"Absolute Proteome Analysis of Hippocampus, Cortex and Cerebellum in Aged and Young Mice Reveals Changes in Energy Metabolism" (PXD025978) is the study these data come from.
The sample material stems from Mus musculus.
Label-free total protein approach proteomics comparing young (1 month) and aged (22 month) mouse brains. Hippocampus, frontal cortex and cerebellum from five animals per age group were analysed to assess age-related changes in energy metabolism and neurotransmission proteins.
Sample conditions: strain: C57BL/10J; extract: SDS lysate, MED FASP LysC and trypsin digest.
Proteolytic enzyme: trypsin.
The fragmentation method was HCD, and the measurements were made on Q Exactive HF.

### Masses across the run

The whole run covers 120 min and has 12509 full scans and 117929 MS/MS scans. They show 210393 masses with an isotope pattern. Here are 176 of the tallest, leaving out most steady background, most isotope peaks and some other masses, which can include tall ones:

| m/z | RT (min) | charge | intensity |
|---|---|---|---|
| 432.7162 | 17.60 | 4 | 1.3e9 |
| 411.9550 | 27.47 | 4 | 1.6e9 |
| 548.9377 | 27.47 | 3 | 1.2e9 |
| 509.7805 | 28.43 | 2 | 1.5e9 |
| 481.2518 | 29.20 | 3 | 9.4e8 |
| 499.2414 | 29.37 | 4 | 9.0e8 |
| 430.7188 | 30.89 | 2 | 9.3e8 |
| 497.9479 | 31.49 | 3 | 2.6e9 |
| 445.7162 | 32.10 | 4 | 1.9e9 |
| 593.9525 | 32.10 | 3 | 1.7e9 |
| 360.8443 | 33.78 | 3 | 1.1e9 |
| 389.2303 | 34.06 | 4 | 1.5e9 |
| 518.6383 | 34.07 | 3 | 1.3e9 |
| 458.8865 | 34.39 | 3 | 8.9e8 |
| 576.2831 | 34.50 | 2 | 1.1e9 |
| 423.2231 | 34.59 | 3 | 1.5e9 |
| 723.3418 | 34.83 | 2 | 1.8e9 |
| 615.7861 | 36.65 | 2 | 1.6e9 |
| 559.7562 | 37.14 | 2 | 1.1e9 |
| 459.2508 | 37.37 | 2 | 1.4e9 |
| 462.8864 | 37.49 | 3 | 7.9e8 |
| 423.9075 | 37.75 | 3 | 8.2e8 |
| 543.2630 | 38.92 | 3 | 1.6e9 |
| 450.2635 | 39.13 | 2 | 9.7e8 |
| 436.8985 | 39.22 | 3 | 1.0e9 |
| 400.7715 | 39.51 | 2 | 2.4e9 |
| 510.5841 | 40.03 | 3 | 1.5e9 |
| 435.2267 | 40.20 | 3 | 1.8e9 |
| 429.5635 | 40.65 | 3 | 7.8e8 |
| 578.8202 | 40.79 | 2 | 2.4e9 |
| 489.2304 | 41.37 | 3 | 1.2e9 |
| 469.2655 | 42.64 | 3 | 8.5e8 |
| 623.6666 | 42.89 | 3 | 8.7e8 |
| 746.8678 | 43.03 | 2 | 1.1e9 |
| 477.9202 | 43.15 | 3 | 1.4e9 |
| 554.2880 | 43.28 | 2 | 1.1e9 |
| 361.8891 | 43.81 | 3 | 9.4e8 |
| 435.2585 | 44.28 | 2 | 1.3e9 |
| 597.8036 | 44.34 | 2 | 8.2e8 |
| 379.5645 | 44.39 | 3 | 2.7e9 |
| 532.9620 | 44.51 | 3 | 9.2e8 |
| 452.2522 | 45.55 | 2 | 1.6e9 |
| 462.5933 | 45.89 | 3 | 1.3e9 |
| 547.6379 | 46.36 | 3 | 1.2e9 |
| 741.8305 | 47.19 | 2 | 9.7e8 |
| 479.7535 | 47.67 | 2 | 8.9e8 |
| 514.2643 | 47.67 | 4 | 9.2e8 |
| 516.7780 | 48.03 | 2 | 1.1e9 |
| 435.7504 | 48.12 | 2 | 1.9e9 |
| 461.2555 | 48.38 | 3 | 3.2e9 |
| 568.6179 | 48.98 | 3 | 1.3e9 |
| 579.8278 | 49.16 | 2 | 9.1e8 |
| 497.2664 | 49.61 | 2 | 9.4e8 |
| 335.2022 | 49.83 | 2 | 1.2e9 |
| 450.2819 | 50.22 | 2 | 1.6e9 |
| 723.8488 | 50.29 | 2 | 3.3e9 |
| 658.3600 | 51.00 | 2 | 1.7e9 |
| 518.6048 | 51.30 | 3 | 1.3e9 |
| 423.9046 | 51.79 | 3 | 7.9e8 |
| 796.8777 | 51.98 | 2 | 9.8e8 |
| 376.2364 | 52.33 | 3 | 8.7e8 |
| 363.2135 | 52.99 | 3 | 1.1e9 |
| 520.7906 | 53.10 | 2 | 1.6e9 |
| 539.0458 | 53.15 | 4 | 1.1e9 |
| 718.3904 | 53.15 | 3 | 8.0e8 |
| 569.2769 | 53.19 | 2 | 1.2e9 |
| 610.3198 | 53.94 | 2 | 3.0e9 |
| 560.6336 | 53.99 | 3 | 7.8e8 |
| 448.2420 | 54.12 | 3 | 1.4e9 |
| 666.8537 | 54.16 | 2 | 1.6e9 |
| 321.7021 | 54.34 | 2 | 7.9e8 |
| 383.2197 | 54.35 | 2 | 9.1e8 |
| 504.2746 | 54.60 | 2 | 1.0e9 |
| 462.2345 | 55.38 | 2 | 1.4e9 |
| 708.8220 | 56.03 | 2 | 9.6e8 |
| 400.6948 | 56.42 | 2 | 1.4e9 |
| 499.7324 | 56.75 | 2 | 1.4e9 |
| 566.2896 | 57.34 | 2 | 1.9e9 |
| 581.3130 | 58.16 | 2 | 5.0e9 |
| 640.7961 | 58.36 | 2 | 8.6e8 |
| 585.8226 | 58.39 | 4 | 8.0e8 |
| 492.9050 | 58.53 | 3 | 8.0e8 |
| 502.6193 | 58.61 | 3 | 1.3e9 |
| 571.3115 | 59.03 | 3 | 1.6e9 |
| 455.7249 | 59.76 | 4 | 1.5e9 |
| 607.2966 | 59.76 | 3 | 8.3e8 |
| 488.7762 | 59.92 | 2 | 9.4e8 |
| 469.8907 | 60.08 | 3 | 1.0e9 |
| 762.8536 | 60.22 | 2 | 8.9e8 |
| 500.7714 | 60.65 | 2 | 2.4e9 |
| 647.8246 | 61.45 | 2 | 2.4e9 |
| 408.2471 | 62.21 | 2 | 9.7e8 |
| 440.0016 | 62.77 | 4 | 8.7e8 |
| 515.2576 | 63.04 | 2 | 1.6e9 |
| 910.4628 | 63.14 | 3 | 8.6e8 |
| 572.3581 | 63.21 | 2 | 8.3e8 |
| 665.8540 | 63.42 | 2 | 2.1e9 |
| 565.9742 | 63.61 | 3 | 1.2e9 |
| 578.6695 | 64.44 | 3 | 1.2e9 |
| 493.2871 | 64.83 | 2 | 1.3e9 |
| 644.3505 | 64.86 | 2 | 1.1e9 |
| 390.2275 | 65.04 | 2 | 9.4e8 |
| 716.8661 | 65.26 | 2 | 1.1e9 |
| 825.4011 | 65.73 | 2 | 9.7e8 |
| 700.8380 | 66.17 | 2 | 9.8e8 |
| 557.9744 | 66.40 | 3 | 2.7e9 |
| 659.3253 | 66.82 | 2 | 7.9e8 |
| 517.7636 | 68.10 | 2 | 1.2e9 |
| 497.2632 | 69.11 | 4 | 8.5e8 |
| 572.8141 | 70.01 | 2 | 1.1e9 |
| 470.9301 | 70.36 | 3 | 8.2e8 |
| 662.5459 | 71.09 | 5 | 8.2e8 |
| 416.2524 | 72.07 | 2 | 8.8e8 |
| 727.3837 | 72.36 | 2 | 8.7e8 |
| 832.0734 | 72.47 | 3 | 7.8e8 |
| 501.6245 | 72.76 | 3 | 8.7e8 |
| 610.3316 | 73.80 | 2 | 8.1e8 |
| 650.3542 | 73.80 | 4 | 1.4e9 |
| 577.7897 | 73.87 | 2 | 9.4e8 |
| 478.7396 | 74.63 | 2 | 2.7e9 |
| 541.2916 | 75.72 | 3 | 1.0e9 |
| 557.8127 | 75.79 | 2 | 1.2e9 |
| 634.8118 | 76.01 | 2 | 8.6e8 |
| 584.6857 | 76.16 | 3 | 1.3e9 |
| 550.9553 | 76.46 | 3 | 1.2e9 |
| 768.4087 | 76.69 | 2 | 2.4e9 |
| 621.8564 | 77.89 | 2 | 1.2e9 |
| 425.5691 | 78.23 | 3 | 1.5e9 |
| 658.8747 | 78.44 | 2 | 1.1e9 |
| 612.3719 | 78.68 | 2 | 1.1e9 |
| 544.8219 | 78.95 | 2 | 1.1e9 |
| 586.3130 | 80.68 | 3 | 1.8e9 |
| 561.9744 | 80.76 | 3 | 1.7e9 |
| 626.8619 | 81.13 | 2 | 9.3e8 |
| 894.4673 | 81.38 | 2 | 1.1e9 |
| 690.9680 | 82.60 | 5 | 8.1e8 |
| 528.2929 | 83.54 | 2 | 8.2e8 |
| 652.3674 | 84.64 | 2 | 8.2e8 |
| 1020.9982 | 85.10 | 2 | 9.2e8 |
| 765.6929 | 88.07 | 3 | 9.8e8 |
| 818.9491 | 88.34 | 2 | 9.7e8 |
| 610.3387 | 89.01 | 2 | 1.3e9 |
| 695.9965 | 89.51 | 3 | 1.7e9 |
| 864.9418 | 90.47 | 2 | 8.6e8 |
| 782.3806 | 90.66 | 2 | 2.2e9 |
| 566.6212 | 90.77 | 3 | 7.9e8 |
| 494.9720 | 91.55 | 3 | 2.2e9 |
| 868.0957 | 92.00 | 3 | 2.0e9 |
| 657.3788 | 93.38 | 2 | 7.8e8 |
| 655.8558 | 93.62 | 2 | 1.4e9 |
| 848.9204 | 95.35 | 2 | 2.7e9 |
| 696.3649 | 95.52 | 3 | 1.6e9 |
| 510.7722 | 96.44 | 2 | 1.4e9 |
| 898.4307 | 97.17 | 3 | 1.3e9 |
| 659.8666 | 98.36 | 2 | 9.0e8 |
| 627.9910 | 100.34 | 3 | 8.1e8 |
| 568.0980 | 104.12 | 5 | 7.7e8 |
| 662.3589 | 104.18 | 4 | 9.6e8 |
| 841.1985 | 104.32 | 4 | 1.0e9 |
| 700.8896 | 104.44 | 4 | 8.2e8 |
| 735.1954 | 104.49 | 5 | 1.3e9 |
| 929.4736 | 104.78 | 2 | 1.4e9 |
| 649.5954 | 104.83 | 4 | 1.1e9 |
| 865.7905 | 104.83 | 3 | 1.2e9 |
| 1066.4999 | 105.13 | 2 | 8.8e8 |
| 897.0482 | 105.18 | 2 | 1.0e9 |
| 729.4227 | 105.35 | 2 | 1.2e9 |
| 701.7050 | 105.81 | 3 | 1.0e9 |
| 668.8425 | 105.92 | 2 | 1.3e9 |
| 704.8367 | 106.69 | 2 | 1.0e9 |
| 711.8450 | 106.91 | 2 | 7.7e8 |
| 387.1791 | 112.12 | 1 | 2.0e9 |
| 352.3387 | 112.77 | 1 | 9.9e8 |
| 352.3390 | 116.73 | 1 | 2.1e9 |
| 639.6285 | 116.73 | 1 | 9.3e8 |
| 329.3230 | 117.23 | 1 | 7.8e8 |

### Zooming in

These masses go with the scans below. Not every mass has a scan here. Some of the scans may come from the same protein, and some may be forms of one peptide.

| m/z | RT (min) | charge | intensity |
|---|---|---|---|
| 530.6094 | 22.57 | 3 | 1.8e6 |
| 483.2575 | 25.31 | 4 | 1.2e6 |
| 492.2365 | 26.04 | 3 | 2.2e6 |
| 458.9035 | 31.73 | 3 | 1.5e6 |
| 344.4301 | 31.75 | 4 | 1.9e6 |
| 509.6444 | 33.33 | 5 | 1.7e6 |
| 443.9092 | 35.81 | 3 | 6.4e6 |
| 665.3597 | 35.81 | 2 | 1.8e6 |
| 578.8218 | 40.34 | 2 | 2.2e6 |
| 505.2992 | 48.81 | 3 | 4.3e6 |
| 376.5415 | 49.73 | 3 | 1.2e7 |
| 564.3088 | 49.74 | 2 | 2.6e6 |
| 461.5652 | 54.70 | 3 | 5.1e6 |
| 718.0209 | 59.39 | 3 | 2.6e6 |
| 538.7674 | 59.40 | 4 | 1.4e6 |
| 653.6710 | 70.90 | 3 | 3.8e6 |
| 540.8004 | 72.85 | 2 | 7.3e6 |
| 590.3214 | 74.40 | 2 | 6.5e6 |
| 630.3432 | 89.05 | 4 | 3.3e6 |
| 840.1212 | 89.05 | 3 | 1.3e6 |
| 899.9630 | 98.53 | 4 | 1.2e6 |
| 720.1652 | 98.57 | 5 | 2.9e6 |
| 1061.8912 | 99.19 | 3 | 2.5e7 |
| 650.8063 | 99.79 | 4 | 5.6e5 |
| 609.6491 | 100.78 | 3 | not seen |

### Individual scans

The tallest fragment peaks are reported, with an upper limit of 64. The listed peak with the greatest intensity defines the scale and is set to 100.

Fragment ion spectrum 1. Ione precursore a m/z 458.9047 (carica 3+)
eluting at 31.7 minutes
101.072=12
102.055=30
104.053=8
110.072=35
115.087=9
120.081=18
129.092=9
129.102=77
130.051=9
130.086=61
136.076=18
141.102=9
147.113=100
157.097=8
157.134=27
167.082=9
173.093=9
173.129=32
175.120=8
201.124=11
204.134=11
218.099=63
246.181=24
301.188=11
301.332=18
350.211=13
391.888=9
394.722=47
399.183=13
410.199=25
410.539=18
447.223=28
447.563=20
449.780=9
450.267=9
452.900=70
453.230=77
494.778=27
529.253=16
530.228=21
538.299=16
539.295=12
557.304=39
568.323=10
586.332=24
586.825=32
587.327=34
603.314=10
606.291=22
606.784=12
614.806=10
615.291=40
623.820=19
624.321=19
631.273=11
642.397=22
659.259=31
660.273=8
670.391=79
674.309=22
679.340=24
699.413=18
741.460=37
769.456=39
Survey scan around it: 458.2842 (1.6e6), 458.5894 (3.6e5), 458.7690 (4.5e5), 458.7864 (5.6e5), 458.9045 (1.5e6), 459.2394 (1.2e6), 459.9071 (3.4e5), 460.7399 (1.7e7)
Interpretation: QMRMELERPGK (prob. 0.99)
What each peak is: {"101.072": "a1+", "102.055": "imm(E)", "104.053": "imm(M)", "129.102": "y1-H2O+", "130.086": "y1-NH3+", "147.113": "y1+", "204.134": "y2+", "301.188": "y3+", "350.211": "y6++", "399.183": "b3-NH3+", "452.900": "prec-H2O+++", "453.230": "prec-NH3+++", "529.253": "b8-NH3++", "530.228": "b4-NH3+", "568.323": "y5-H2O+", "586.332": "y5+", "606.291": "b10-NH3++", "614.806": "b10++", "623.820": "y10++", "624.321": "y10++ isotope", "659.259": "b5-NH3+", "699.413": "y6+"}

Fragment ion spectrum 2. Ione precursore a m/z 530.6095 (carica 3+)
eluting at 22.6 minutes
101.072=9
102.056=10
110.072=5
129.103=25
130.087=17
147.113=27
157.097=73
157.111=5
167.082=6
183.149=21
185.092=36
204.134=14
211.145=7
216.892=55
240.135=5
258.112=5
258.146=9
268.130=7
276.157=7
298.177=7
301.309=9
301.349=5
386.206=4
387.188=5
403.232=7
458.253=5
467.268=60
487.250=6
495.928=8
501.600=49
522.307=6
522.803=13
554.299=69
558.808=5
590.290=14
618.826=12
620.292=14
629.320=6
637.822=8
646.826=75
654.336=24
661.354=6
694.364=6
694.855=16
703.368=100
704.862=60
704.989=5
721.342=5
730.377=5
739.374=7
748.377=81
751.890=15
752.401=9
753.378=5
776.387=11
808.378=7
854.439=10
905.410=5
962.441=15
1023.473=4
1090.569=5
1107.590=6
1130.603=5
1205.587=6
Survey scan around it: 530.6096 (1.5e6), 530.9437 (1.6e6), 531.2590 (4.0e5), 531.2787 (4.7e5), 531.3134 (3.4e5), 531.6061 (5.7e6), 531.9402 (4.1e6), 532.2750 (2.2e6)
Interpretation: SPLLRSQSTSEQEK (prob. 0.99)
What each peak is: {"101.072": "imm(Q)", "102.056": "imm(E)", "129.103": "y1-H2O+", "130.087": "y1-NH3+", "147.113": "y1+", "157.097": "a2+", "167.082": "b2-H2O+", "185.092": "b2+", "258.146": "y2-H2O+", "276.157": "y2+", "298.177": "b3+", "386.206": "y3-H2O+", "387.188": "y3-NH3+", "501.600": "y13+++", "590.290": "y10++", "620.292": "y5+", "637.822": "y11-H2O++", "646.826": "y11++", "694.364": "y12-H2O++", "694.855": "y12-NH3++", "703.368": "y12++", "721.342": "y6+", "751.890": "y13++", "808.378": "y7+", "1023.473": "y9+"}

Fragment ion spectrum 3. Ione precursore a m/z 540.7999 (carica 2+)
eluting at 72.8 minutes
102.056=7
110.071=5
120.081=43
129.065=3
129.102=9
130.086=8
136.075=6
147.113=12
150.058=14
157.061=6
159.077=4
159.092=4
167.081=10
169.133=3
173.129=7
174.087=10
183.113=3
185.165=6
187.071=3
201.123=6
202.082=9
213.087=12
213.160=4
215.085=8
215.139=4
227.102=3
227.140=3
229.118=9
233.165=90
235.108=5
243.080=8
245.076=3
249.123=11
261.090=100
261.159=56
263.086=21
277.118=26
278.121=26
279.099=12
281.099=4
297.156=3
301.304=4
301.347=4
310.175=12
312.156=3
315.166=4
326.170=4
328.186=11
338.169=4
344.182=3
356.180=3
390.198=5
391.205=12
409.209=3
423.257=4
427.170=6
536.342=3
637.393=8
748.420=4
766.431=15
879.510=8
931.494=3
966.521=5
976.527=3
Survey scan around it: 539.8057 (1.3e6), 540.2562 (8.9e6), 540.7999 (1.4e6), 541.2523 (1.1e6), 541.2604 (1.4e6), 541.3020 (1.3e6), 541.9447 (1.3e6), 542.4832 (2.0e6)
Interpretation: NSLETLLYK (prob. 0.90)
What each peak is: {"102.056": "imm(E)", "129.102": "y1-H2O+", "130.086": "y1-NH3+", "136.075": "imm(Y)", "147.113": "y1+", "174.087": "a2+", "202.082": "b2+", "297.156": "b3-H2O+", "310.175": "y2+", "315.166": "b3+", "423.257": "y3+", "536.342": "y4+", "637.393": "y5+", "748.420": "y6-H2O+", "766.431": "y6+", "879.510": "y7+"}

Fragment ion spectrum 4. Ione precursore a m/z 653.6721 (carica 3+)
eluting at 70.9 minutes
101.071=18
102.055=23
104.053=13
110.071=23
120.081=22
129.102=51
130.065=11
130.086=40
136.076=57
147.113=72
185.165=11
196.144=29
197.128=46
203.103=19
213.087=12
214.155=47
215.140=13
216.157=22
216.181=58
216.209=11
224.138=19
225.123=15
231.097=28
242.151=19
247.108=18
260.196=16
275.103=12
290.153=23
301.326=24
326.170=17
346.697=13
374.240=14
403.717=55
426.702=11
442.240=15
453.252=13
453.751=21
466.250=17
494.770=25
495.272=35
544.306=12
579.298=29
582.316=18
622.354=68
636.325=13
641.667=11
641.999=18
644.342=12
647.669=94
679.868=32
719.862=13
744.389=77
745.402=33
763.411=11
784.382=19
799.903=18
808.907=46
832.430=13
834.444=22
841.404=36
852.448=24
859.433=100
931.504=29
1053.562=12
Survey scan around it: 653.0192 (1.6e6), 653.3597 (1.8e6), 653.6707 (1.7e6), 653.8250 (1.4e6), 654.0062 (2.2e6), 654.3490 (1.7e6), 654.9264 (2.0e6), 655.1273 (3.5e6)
Interpretation: QLTEEDGVRSVIEENIK (prob. 0.99)
What each peak is: {"101.071": "a1+", "102.055": "imm(E)", "129.102": "y1-H2O+", "130.086": "y1-NH3+", "147.113": "y1+", "197.128": "int LT-H2O", "203.103": "int TE-CO", "213.087": "int TE-H2O", "214.155": "a2+", "215.140": "int LT", "224.138": "b2-H2O+", "225.123": "b2-NH3+", "231.097": "int TE", "242.151": "b2+", "260.196": "y2+", "326.170": "b3-NH3+", "374.240": "y3+", "466.250": "y8++", "544.306": "y9++", "622.354": "y11++", "647.669": "prec-H2O+++", "679.868": "y12++", "719.862": "b13-H2O++", "744.389": "y13++", "745.402": "y6+", "784.382": "b14-H2O++", "799.903": "y14-H2O++", "808.907": "y14++", "841.404": "b15-H2O++", "859.433": "y15++", "931.504": "y8+"}

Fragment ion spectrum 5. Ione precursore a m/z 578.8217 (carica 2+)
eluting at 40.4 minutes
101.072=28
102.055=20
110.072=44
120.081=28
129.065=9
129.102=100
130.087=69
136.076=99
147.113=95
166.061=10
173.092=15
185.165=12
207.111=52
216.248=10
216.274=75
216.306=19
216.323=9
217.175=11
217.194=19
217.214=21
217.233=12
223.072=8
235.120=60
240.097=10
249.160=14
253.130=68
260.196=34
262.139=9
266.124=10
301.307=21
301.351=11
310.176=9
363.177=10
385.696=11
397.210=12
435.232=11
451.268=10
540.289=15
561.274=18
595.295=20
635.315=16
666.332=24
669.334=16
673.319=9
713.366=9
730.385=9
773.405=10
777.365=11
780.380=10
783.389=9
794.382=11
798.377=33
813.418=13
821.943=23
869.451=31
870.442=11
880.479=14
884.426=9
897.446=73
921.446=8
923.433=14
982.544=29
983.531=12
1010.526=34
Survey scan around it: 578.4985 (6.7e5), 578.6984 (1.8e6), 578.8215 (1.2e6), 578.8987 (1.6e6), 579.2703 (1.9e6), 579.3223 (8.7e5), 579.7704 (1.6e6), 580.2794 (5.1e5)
Interpretation: YISRDYVLK (prob. 0.75)
What each peak is: {"129.102": "y1-H2O+", "130.087": "y1-NH3+", "136.076": "imm(Y)", "147.113": "y1+", "249.160": "a2+", "260.196": "y2+", "310.176": "y5-H2O++", "635.315": "b5+", "798.377": "b6+", "869.451": "a7+", "880.479": "y7+", "897.446": "b7+", "1010.526": "b8+"}
Probably mixed in: TPRNAESQPHQPPLRLHQQFESYK [z=5] - y3+ 397.210, b5+ 540.289, b6+ 669.334, y5+ 673.319, b8+ 884.426

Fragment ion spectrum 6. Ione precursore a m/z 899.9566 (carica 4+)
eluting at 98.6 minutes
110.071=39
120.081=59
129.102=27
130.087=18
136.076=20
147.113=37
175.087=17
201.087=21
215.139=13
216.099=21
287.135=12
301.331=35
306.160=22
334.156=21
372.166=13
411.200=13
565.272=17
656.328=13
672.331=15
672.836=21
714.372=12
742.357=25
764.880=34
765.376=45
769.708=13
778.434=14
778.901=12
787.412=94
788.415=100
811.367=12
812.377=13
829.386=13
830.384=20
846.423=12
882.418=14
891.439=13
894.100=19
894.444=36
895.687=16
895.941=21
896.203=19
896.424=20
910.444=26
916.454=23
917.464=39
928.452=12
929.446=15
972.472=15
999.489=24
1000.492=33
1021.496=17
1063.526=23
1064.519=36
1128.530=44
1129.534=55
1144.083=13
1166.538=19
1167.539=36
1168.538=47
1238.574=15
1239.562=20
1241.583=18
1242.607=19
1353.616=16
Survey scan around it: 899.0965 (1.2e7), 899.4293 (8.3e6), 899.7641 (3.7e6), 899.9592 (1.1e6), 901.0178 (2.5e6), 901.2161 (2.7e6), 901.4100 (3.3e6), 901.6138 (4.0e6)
Interpretation: EREEFLIPIYHQVAVQFADLHDTPGRMQEK (prob. 0.60)
What each peak is: {"110.071": "imm(H)", "120.081": "imm(F)", "129.102": "y1-H2O+", "130.087": "y1-NH3+", "136.076": "imm(Y)", "147.113": "y1+", "656.328": "y11++", "714.372": "b11++", "769.708": "y20+++", "894.100": "y23+++", "895.687": "prec-NH3++++", "895.941": "prec-NH3++++ isotope", "917.464": "b7+", "928.452": "y8-H2O+", "929.446": "y8-NH3+", "1021.496": "y18++"}

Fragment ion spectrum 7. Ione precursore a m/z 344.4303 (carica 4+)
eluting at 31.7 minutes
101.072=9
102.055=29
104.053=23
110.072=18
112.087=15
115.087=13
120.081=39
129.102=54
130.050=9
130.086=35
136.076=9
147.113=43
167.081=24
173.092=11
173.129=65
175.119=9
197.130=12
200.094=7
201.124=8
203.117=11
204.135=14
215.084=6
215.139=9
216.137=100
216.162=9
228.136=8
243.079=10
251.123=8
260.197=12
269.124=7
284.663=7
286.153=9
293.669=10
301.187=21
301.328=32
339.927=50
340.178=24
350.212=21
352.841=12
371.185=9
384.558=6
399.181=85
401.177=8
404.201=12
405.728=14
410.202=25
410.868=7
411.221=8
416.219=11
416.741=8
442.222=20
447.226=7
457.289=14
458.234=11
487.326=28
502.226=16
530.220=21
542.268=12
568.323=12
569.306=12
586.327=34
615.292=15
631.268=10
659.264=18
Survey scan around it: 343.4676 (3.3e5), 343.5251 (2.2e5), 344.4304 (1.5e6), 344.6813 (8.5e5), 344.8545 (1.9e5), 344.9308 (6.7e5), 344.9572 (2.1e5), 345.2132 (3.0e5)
The same neutral mass as scan 1, at another charge and at about the same time. Shared peaks include scan 1's y1+, y2+, y3+, y5+ and y6++.
Interpretation: QMRMELERPGK (prob. 0.99)
What each peak is: {"101.072": "a1+", "102.055": "imm(E)", "104.053": "imm(M)", "112.087": "imm(R-NH3)", "129.102": "y1-H2O+", "130.086": "y1-NH3+", "147.113": "y1+", "200.094": "b3-NH3++", "204.135": "y2+", "243.079": "b2-NH3+", "284.663": "y5-H2O++", "286.153": "int ER", "293.669": "y5++", "301.187": "y3+", "339.927": "prec-H2O++++", "340.178": "prec-H2O++++ isotope", "350.212": "y6++", "399.181": "b3-NH3+", "405.728": "y7-H2O++", "410.202": "b10+++", "416.219": "y10+++", "457.289": "y4+", "530.220": "b4-NH3+", "568.323": "y5-H2O+", "569.306": "y5-NH3+", "586.327": "y5+", "659.264": "b5-NH3+"}

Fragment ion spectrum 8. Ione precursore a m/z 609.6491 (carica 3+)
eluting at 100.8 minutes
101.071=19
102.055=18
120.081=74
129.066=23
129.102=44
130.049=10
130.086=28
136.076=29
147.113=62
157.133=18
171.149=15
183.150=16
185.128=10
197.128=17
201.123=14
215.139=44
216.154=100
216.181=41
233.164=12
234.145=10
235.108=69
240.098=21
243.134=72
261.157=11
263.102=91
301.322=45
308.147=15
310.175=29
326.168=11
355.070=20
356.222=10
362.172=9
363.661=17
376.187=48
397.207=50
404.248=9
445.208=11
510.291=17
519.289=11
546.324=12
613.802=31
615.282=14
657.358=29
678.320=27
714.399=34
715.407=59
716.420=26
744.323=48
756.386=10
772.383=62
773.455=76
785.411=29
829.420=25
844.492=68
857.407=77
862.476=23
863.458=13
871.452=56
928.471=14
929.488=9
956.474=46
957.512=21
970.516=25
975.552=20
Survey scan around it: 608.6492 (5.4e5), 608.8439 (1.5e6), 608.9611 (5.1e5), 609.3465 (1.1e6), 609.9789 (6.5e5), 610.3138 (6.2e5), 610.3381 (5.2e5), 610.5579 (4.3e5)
Interpretation: [Acetyl]-SQSNRELVVDFLSYK (prob. 0.99)
What each peak is: {"101.071": "imm(Q)", "102.055": "a1+", "120.081": "imm(F)", "129.102": "y1-H2O+", "130.049": "b1+", "130.086": "y1-NH3+", "136.076": "imm(Y)", "147.113": "y1+", "240.098": "b2-H2O+", "308.147": "b5++", "310.175": "y2+", "362.172": "int VDF", "363.661": "b6-H2O++", "376.187": "int DFL", "397.207": "y3+", "510.291": "y4+", "615.282": "b5+", "657.358": "y5+", "744.323": "b6+", "772.383": "y6+", "785.411": "y13++", "857.407": "b7+", "871.452": "y7+", "956.474": "b8+", "970.516": "y8+"}

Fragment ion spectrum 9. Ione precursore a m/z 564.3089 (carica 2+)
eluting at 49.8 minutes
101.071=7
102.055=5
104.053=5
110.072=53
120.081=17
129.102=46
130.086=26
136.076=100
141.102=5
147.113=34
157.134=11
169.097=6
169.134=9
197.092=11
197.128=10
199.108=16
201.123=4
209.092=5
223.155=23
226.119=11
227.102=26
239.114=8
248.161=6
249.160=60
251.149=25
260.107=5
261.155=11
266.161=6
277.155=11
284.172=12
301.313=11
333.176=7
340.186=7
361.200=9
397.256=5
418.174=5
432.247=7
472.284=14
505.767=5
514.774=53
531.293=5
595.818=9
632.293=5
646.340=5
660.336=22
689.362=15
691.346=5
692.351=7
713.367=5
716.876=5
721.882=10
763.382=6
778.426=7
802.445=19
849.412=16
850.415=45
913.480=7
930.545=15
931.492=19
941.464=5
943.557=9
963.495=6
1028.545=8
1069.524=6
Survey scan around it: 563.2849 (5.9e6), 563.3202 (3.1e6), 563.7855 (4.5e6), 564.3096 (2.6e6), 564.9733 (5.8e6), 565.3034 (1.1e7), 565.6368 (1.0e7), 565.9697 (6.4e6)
Interpretation: VPELYEIHK (prob. 0.99)
What each peak is: {"102.055": "imm(E)", "110.072": "imm(H)", "129.102": "y1-H2O+", "130.086": "y1-NH3+", "136.076": "imm(Y)", "147.113": "y1+", "169.134": "a2+", "197.128": "b2+", "266.161": "y2-H2O+", "284.172": "y2+", "340.186": "int PEL", "397.256": "y3+", "505.767": "y8-H2O++", "514.774": "y8++", "632.293": "int PELYE", "689.362": "y5+", "802.445": "y6+", "913.480": "y7-H2O+", "931.492": "y7+", "963.495": "b8-H2O+", "1028.545": "y8+"}
Probably mixed in: YLSAMQVADK [z=2] - b2+ 277.155, y3+ 333.176, y4+ 432.247, y6+ 691.346, y8+ 849.412

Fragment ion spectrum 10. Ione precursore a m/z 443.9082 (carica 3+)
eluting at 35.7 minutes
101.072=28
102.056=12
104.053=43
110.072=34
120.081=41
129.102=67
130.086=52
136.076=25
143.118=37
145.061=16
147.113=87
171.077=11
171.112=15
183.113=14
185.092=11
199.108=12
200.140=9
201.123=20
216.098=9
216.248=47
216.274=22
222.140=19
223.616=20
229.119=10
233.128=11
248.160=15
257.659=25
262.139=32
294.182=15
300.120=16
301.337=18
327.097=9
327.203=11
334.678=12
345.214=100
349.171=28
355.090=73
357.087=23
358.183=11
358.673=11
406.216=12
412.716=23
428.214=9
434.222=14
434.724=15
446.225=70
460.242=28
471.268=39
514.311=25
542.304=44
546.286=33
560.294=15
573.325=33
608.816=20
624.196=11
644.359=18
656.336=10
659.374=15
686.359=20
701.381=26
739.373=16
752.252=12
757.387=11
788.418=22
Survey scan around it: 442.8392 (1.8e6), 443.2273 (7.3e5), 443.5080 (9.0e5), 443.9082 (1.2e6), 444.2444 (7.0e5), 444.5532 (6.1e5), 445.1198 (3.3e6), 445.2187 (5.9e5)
Interpretation: GRGSLASGALDPTK (prob. 0.99)
What each peak is: {"129.102": "y1-H2O+", "130.086": "y1-NH3+", "147.113": "y1+", "216.098": "int ASG", "248.160": "y2+", "327.203": "y3-H2O+", "334.678": "b8-H2O++", "345.214": "y3+", "358.183": "b4+", "460.242": "y4+", "471.268": "b5+", "514.311": "a6+", "542.304": "b6+", "573.325": "y5+", "644.359": "y6+", "686.359": "b8+", "701.381": "y7+", "788.418": "y8+"}

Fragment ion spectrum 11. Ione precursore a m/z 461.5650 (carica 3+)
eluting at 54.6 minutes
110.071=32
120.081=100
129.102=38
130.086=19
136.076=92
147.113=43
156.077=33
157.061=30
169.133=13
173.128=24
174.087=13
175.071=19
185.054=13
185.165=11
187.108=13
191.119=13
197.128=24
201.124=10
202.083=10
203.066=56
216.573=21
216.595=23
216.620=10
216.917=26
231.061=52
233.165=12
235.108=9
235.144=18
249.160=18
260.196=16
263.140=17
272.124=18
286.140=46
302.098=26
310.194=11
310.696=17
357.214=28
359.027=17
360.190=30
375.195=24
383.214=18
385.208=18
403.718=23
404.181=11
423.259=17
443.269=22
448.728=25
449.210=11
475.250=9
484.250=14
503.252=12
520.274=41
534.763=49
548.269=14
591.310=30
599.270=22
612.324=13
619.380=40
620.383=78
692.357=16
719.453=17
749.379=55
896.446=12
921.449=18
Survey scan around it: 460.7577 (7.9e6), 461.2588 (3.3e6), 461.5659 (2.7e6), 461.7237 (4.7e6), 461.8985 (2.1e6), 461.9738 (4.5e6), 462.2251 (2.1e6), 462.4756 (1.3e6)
Interpretation: NSLFDFQRNNK (prob. 0.99)
What each peak is: {"120.081": "imm(F)", "129.102": "y1-H2O+", "130.086": "y1-NH3+", "147.113": "y1+", "174.087": "a2+", "185.054": "b2-NH3+", "202.083": "b2+", "375.195": "y3+", "403.718": "y6++", "534.763": "y8++", "591.310": "y9++", "921.449": "y7+"}

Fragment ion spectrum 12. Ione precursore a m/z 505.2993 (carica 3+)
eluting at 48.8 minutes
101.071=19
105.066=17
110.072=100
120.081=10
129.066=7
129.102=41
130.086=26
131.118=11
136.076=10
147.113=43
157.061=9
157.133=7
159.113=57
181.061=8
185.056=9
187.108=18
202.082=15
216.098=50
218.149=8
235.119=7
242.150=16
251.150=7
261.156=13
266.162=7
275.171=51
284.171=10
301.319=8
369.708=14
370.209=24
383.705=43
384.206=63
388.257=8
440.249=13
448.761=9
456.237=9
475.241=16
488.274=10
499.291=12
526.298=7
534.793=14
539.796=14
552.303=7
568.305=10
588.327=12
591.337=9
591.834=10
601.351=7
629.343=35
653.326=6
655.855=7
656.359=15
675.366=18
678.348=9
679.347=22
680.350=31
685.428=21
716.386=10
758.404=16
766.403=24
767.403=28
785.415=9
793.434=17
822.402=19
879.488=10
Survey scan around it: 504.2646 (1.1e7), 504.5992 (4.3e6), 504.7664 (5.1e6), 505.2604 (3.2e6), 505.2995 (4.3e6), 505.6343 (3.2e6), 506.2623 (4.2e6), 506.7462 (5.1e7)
Interpretation: LQTVHHIPLTINK (prob. 0.90)
What each peak is: {"101.071": "imm(Q)", "110.072": "imm(H)", "129.102": "y1-H2O+", "130.086": "y1-NH3+", "147.113": "y1+", "242.150": "b2+", "261.156": "y2+", "475.241": "int TVHH", "499.291": "prec-H2O+++", "685.428": "y6+", "716.386": "b6+"}

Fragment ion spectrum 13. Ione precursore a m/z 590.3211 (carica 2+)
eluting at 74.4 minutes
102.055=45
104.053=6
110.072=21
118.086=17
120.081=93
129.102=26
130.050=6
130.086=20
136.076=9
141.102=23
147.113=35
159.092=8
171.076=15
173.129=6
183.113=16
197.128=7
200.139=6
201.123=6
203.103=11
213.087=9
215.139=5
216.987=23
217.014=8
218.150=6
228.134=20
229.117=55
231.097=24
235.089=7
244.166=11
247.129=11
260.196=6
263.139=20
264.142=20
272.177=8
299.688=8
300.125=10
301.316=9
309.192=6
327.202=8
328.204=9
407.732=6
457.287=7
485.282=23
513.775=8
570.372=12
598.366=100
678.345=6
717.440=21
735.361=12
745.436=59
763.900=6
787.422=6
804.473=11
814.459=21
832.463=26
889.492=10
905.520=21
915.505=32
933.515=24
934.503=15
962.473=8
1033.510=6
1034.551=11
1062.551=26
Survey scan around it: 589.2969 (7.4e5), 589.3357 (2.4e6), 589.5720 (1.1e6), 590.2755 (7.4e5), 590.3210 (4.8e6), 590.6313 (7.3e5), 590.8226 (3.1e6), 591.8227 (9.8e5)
Interpretation: RQSILFSTEV (prob. 0.99)
What each peak is: {"102.055": "imm(E)", "118.086": "y1+", "120.081": "imm(F)", "173.129": "int SI-CO", "183.113": "int SI-H2O", "201.123": "int SI", "203.103": "int TE-CO", "213.087": "int TE-H2O", "229.117": "y2-H2O+", "231.097": "int TE", "247.129": "y2+", "299.688": "b5++", "407.732": "b7-H2O++", "457.287": "a4+", "485.282": "b4+", "570.372": "a5+", "598.366": "b5+", "717.440": "a6+", "745.436": "b6+", "804.473": "a7+", "814.459": "b7-H2O+", "832.463": "b7+", "905.520": "a8+", "915.505": "b8-H2O+", "933.515": "b8+", "1062.551": "b9+"}

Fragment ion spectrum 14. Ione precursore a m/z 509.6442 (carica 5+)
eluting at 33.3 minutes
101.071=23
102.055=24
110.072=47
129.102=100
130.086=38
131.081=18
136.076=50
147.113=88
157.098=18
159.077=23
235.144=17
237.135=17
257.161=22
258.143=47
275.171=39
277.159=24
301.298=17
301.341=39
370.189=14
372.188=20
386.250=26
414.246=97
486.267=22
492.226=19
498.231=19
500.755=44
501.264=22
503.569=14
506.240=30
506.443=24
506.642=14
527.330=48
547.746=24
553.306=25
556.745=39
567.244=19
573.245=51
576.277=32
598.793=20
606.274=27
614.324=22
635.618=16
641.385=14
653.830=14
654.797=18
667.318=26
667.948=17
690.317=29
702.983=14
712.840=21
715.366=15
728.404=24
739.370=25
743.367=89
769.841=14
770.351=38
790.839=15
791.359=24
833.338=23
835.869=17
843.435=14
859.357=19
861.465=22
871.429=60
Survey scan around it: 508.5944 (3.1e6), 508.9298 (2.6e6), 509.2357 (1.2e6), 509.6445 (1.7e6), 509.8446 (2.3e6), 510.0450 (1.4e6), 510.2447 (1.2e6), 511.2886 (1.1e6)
Interpretation: RVSALNSVHCEHVEDEGESRYK (prob. 0.99)
What each peak is: {"102.055": "imm(E)", "110.072": "imm(H)", "129.102": "y1-H2O+", "130.086": "y1-NH3+", "131.081": "int SA-CO", "136.076": "imm(Y)", "147.113": "y1+", "159.077": "int SA", "237.135": "int VH", "258.143": "int VSA", "277.159": "y4++", "370.189": "y6++", "386.250": "a4+", "414.246": "b4+", "492.226": "y8++", "506.240": "prec-NH3^5", "506.443": "prec-NH3^5 isotope", "506.642": "prec-NH3^5 2nd isotope", "527.330": "b5+", "547.746": "y9-H2O++", "553.306": "y4+", "556.745": "y9++", "573.245": "y14+++", "598.793": "b11++", "606.274": "y10++", "641.385": "b6+", "667.318": "b12++", "728.404": "b7+", "739.370": "y6+", "790.839": "y13++", "859.357": "y14++"}

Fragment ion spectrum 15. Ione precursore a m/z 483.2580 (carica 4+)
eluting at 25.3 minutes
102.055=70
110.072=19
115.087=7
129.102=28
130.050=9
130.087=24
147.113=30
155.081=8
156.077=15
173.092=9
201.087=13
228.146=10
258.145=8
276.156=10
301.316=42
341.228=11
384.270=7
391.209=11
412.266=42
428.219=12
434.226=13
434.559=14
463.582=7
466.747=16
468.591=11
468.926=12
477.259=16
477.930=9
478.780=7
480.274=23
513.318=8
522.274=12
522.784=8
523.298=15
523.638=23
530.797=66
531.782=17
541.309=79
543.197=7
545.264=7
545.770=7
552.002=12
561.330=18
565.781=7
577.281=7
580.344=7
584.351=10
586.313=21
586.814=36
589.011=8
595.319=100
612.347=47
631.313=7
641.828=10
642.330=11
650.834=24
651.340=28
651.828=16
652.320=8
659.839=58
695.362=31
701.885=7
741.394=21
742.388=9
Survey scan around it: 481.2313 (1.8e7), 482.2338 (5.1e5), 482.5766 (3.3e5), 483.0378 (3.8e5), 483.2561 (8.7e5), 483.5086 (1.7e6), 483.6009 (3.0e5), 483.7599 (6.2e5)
Interpretation: unknown

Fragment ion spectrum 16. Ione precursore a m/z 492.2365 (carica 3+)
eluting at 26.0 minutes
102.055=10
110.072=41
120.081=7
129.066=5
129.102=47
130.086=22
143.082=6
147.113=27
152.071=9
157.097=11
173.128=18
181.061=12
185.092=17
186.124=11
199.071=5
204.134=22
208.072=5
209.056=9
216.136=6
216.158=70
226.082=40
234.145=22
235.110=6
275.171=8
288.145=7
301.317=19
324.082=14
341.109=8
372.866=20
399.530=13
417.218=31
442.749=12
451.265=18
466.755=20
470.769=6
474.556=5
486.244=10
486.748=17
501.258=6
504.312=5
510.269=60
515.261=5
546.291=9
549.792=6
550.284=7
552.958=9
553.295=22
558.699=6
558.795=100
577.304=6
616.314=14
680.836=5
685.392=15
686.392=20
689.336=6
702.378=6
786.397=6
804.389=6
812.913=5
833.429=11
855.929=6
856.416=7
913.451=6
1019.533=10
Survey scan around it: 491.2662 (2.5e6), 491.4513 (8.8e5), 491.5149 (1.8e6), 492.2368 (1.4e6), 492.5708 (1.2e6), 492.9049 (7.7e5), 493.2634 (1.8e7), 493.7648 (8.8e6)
Interpretation: ENDPSVMRSPSAGK (prob. 0.99)
What each peak is: {"102.055": "a1+", "129.066": "int AG", "129.102": "y1-H2O+", "130.086": "y1-NH3+", "147.113": "y1+", "157.097": "int PS-CO", "185.092": "int PS", "186.124": "y2-H2O+", "204.134": "y2+", "226.082": "b2-H2O+", "275.171": "y3+", "341.109": "b3-H2O+", "372.866": "y11+++", "417.218": "y8++", "466.755": "y9++", "501.258": "y10-H2O++", "510.269": "y10++", "546.291": "y6+", "549.792": "y11-H2O++", "550.284": "y11-NH3++", "558.795": "y11++", "616.314": "y12++", "833.429": "y8+", "1019.533": "y10+"}

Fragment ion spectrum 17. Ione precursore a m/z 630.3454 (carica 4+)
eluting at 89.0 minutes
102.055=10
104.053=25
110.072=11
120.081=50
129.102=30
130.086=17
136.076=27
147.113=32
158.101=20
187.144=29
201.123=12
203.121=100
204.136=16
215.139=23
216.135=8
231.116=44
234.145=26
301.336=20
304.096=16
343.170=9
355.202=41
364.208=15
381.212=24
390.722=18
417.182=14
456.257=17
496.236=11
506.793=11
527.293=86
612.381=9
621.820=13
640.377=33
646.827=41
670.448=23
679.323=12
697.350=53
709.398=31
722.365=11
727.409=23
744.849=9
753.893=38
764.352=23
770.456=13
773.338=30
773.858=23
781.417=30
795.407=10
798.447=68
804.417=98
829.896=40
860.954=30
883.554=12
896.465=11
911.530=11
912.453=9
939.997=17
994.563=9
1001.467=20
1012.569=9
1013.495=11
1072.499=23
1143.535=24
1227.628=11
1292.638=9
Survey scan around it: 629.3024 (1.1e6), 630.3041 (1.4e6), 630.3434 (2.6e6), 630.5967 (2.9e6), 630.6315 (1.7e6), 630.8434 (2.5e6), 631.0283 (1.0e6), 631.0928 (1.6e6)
Interpretation: RADLAISAITITPERESVVDFSK (prob. 0.99)
What each peak is: {"102.055": "imm(E)", "120.081": "imm(F)", "129.102": "y1-H2O+", "130.086": "y1-NH3+", "147.113": "y1+", "187.144": "int IT-CO", "201.123": "int IS", "215.139": "int IT", "216.135": "y2-H2O+", "234.145": "y2+", "343.170": "b3+", "355.202": "b7-H2O++", "364.208": "b7++", "381.212": "y3+", "390.722": "b8-H2O++", "456.257": "b4+", "496.236": "y4+", "506.793": "b10++", "527.293": "b5+", "612.381": "a6+", "640.377": "b6+", "646.827": "y11++", "697.350": "y12++", "709.398": "b7-H2O+", "727.409": "b7+", "753.893": "y13++", "770.456": "a8+", "795.407": "y14-H2O++", "798.447": "b8+", "804.417": "y14++", "860.954": "y15++", "911.530": "b9+", "939.997": "y17++", "994.563": "b10-H2O+", "1012.569": "b10+", "1292.638": "y11+"}

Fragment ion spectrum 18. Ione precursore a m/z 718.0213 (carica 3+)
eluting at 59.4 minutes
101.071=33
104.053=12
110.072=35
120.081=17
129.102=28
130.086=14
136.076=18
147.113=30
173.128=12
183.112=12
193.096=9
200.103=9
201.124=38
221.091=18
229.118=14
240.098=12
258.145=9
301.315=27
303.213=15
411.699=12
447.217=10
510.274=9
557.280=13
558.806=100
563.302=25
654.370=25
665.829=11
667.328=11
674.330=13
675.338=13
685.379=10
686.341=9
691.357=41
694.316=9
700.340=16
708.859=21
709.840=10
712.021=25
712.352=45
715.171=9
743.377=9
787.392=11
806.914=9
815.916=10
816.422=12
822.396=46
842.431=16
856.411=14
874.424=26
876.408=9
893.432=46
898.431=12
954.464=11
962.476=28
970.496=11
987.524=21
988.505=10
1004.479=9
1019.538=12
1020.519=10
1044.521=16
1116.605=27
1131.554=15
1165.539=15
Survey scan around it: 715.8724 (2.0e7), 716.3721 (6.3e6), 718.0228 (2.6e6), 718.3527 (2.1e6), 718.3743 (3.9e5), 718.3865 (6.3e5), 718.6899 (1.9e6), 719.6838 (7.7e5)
Interpretation: EVSDRISSLGSQAMQMERK (prob. 0.99)
What each peak is: {"101.071": "imm(Q)", "104.053": "imm(M)", "129.102": "y1-H2O+", "130.086": "y1-NH3+", "147.113": "y1+", "200.103": "int QA", "201.124": "a2+", "229.118": "b2+", "258.145": "int SLG", "303.213": "y2+", "411.699": "y6++", "447.217": "y7++", "557.280": "b11-H2O++", "563.302": "y4+", "665.829": "b13++", "674.330": "y5-NH3+", "691.357": "y5+", "712.021": "prec-H2O+++", "712.352": "prec-NH3+++", "787.392": "b7+", "822.396": "y6+", "856.411": "b8-H2O+", "874.424": "b8+", "876.408": "y7-NH3+", "893.432": "y7+", "962.476": "y17++", "970.496": "b9-NH3+", "987.524": "b9+", "1004.479": "y8-NH3+", "1044.521": "b10+", "1131.554": "b11+", "1165.539": "y10+"}

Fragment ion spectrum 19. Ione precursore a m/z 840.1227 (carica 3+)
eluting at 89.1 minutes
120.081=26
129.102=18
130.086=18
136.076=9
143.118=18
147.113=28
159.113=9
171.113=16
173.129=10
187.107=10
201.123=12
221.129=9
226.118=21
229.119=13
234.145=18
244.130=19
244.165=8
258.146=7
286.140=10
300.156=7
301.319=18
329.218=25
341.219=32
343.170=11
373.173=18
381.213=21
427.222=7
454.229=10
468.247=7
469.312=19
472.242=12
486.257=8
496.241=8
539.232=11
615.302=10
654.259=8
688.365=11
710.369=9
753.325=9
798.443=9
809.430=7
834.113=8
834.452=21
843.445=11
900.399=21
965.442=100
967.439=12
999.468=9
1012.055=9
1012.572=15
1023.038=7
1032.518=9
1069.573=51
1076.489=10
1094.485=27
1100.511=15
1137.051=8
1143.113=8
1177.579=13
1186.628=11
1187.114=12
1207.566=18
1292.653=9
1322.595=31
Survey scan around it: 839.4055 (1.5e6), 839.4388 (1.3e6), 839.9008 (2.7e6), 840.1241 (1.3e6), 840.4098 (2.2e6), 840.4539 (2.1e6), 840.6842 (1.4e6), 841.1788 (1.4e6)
The same neutral mass as scan 17, at another charge and at about the same time. Recurring here: that scan's b3+, b8+, b10+, y1+, y2+, y3+, y4+ and y11+.
Interpretation: RADLAISAITITPERESVVDFSK (prob. 0.90)
What each peak is: {"120.081": "imm(F)", "129.102": "y1-H2O+", "130.086": "y1-NH3+", "147.113": "y1+", "234.145": "y2+", "300.156": "int ADL", "343.170": "b3+", "381.213": "y3+", "496.241": "y4+", "798.443": "b8+", "834.113": "prec-H2O+++", "834.452": "prec-NH3+++", "1012.055": "b19++", "1012.572": "b10+", "1023.038": "y19-H2O++", "1069.573": "b20++", "1143.113": "b21++", "1177.579": "y10-H2O+", "1186.628": "b22++", "1292.653": "y11+"}
Probably mixed in: VSGIDLEPTIDMSCAK [z=2] - b2+ 187.107, b3+ 244.130, b5+ 472.242, y5+ 539.232, y6+ 654.259, y9+ 965.442, y10+ 1094.485, y11+ 1207.566, y12+ 1322.595

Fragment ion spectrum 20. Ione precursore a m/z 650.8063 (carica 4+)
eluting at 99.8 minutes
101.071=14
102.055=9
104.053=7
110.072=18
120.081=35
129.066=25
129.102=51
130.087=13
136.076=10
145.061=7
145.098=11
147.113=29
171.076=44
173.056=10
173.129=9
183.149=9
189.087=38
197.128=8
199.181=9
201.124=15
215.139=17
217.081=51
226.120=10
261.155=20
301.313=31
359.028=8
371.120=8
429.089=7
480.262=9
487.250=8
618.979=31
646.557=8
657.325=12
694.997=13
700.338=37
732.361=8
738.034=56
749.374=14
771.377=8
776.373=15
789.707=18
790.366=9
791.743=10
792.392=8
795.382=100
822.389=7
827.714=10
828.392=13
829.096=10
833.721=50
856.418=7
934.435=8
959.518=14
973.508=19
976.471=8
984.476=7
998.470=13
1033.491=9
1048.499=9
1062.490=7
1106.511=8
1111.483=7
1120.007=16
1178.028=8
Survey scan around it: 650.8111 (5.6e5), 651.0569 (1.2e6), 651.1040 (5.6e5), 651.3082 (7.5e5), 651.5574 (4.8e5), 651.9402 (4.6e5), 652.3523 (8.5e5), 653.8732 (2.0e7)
Interpretation: TDGDIEDDRLAAMFREFTQQNK (prob. 0.98)
What each peak is: {"101.071": "imm(Q)", "102.055": "imm(E)", "104.053": "imm(M)", "120.081": "imm(F)", "129.102": "y1-H2O+", "130.087": "y1-NH3+", "145.061": "int DG-CO", "147.113": "y1+", "173.056": "int DG", "189.087": "a2+", "217.081": "b2+", "261.155": "y2+", "371.120": "b4-H2O+", "618.979": "y15+++", "646.557": "prec-NH3++++", "657.325": "y16+++", "700.338": "y11++", "738.034": "y18+++", "776.373": "y19+++", "792.392": "y13++", "795.382": "y20+++", "833.721": "y21+++", "976.471": "y16-H2O++", "1033.491": "y8-NH3+", "1106.511": "b19++"}

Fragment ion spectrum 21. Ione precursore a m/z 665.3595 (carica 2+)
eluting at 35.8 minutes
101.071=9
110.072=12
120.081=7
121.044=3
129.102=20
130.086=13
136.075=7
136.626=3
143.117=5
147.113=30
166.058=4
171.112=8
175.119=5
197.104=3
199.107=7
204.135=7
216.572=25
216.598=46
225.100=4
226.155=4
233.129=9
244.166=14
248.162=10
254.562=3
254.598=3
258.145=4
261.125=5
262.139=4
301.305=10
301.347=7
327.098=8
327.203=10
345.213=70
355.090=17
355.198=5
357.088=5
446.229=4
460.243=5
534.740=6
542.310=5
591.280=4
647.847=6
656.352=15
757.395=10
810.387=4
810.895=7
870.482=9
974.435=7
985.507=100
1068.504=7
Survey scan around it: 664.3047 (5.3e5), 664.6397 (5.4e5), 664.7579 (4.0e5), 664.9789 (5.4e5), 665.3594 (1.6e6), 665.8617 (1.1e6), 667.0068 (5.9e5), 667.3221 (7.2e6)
The same neutral mass as scan 10, at another charge and at about the same time. Shared peaks include scan 10's b6+, y1+, y2+, y3+ and y4+.
Interpretation: GRGSLASGALDPTK (prob. 0.90)
What each peak is: {"129.102": "y1-H2O+", "130.086": "y1-NH3+", "147.113": "y1+", "171.112": "int PT-CO", "197.104": "b2-NH3+", "199.107": "int PT", "248.162": "y2+", "258.145": "int GSL", "327.203": "y3-H2O+", "345.213": "y3+", "460.243": "y4+", "542.310": "b6+", "656.352": "prec-H2O++", "757.395": "b9+", "870.482": "b10+", "985.507": "b11+"}

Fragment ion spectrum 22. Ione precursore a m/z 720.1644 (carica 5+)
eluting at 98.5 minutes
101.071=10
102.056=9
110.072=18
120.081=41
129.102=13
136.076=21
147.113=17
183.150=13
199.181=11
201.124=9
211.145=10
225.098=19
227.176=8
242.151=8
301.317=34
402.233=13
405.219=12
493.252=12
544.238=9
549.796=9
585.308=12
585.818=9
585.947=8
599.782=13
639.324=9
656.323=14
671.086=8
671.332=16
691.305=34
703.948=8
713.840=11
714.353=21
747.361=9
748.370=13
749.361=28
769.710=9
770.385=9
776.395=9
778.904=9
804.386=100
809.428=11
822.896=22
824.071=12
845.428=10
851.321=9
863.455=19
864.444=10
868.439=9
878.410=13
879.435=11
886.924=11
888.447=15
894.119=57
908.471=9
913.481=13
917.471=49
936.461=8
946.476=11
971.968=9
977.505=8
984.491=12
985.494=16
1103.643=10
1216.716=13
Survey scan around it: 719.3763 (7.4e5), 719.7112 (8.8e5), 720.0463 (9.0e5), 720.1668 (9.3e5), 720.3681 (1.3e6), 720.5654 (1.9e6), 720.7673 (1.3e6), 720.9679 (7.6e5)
Interpretation: EREEFLIPIYHQVAVQFADLHDTPGRMQEK (prob. 0.99)
What each peak is: {"101.071": "imm(Q)", "102.056": "a1+", "110.072": "imm(H)", "120.081": "imm(F)", "129.102": "y1-H2O+", "136.076": "imm(Y)", "147.113": "y1+", "183.150": "int IP-CO", "199.181": "int LI-CO", "211.145": "int IP", "227.176": "int LI", "544.238": "b4+", "599.782": "y10++", "639.324": "int PIYHQ", "656.323": "y11++", "691.305": "b5+", "713.840": "y12++", "748.370": "y6+", "749.361": "y13++", "769.710": "y20+++", "776.395": "a6+", "804.386": "b6+", "822.896": "y14++", "824.071": "y21+++", "845.428": "y7+", "863.455": "b14++", "878.410": "y15-NH3++", "886.924": "y15++", "894.119": "y23+++", "917.471": "b7+", "936.461": "y16++", "946.476": "y8+", "971.968": "y17++"}

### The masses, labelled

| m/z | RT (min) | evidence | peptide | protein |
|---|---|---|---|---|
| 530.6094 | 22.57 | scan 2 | SPLLRSQSTSEQEK | Bcr |
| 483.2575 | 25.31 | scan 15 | unknown | - |
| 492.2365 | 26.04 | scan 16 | ENDPSVMRSPSAGK | Acaca |
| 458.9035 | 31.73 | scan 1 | QMRMELERPGK | Fga |
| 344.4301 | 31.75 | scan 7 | QMRMELERPGK | Fga |
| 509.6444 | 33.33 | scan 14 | RVSALNSVHCEHVEDEGESRYK | Acaca |
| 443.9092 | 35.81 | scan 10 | GRGSLASGALDPTK | Bcr |
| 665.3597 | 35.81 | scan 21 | GRGSLASGALDPTK | Bcr |
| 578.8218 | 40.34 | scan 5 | YISRDYVLK (uncertain) | Acaca, if the peptide is right |
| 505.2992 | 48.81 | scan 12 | LQTVHHIPLTINK | Bcr |
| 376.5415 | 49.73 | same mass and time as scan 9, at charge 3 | VPELYEIHK | Bcr |
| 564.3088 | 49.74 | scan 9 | VPELYEIHK | Bcr |
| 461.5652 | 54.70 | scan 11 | NSLFDFQRNNK | Fga |
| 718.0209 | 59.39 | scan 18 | EVSDRISSLGSQAMQMERK | Bcr |
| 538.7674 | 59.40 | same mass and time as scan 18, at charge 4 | EVSDRISSLGSQAMQMERK | Bcr |
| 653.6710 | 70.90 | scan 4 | QLTEEDGVRSVIEENIK | Acaca |
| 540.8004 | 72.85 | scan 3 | NSLETLLYK | Bcr |
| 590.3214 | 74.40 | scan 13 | RQSILFSTEV | Bcr |
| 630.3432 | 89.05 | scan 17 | RADLAISAITITPERESVVDFSK | Grid1 |
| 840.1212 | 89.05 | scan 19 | RADLAISAITITPERESVVDFSK | Grid1 |
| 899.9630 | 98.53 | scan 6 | EREEFLIPIYHQVAVQFADLHDTPGRMQEK (uncertain) | Acaca, if the peptide is right |
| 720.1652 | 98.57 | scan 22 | EREEFLIPIYHQVAVQFADLHDTPGRMQEK | Acaca |
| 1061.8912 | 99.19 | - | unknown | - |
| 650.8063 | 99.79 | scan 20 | TDGDIEDDRLAAMFREFTQQNK | Acaca |
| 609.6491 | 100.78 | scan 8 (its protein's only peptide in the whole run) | [Acetyl]-SQSNRELVVDFLSYK | Bcl2l1 (rests on one peptide) |

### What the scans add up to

- Scans 1, 7 and 11: 2 peptides of Fibrinogen alpha chain (Fga, E9PV24). These scans cover residues 91-101 and 257-267 of its 789 residues.
- Scans 2, 3, 9, 10, 12, 13, 18 and 21: 7 peptides of Breakpoint cluster region protein (Bcr, Q6PAJ1). These scans cover residues 196-214, 296-309, 472-485, 549-557, 636-644, 888-900 and 1261-1270 of its 1270 residues.
- Scans 4, 14, 16, 20 and 22: 5 peptides of Acetyl-CoA carboxylase 1 (Acaca, Q5SWU9). These scans cover residues 747-760, 1294-1315, 1759-1780, 2169-2198 and 2276-2292 of its 2345 residues. Scans 5 and 6 may belong here too.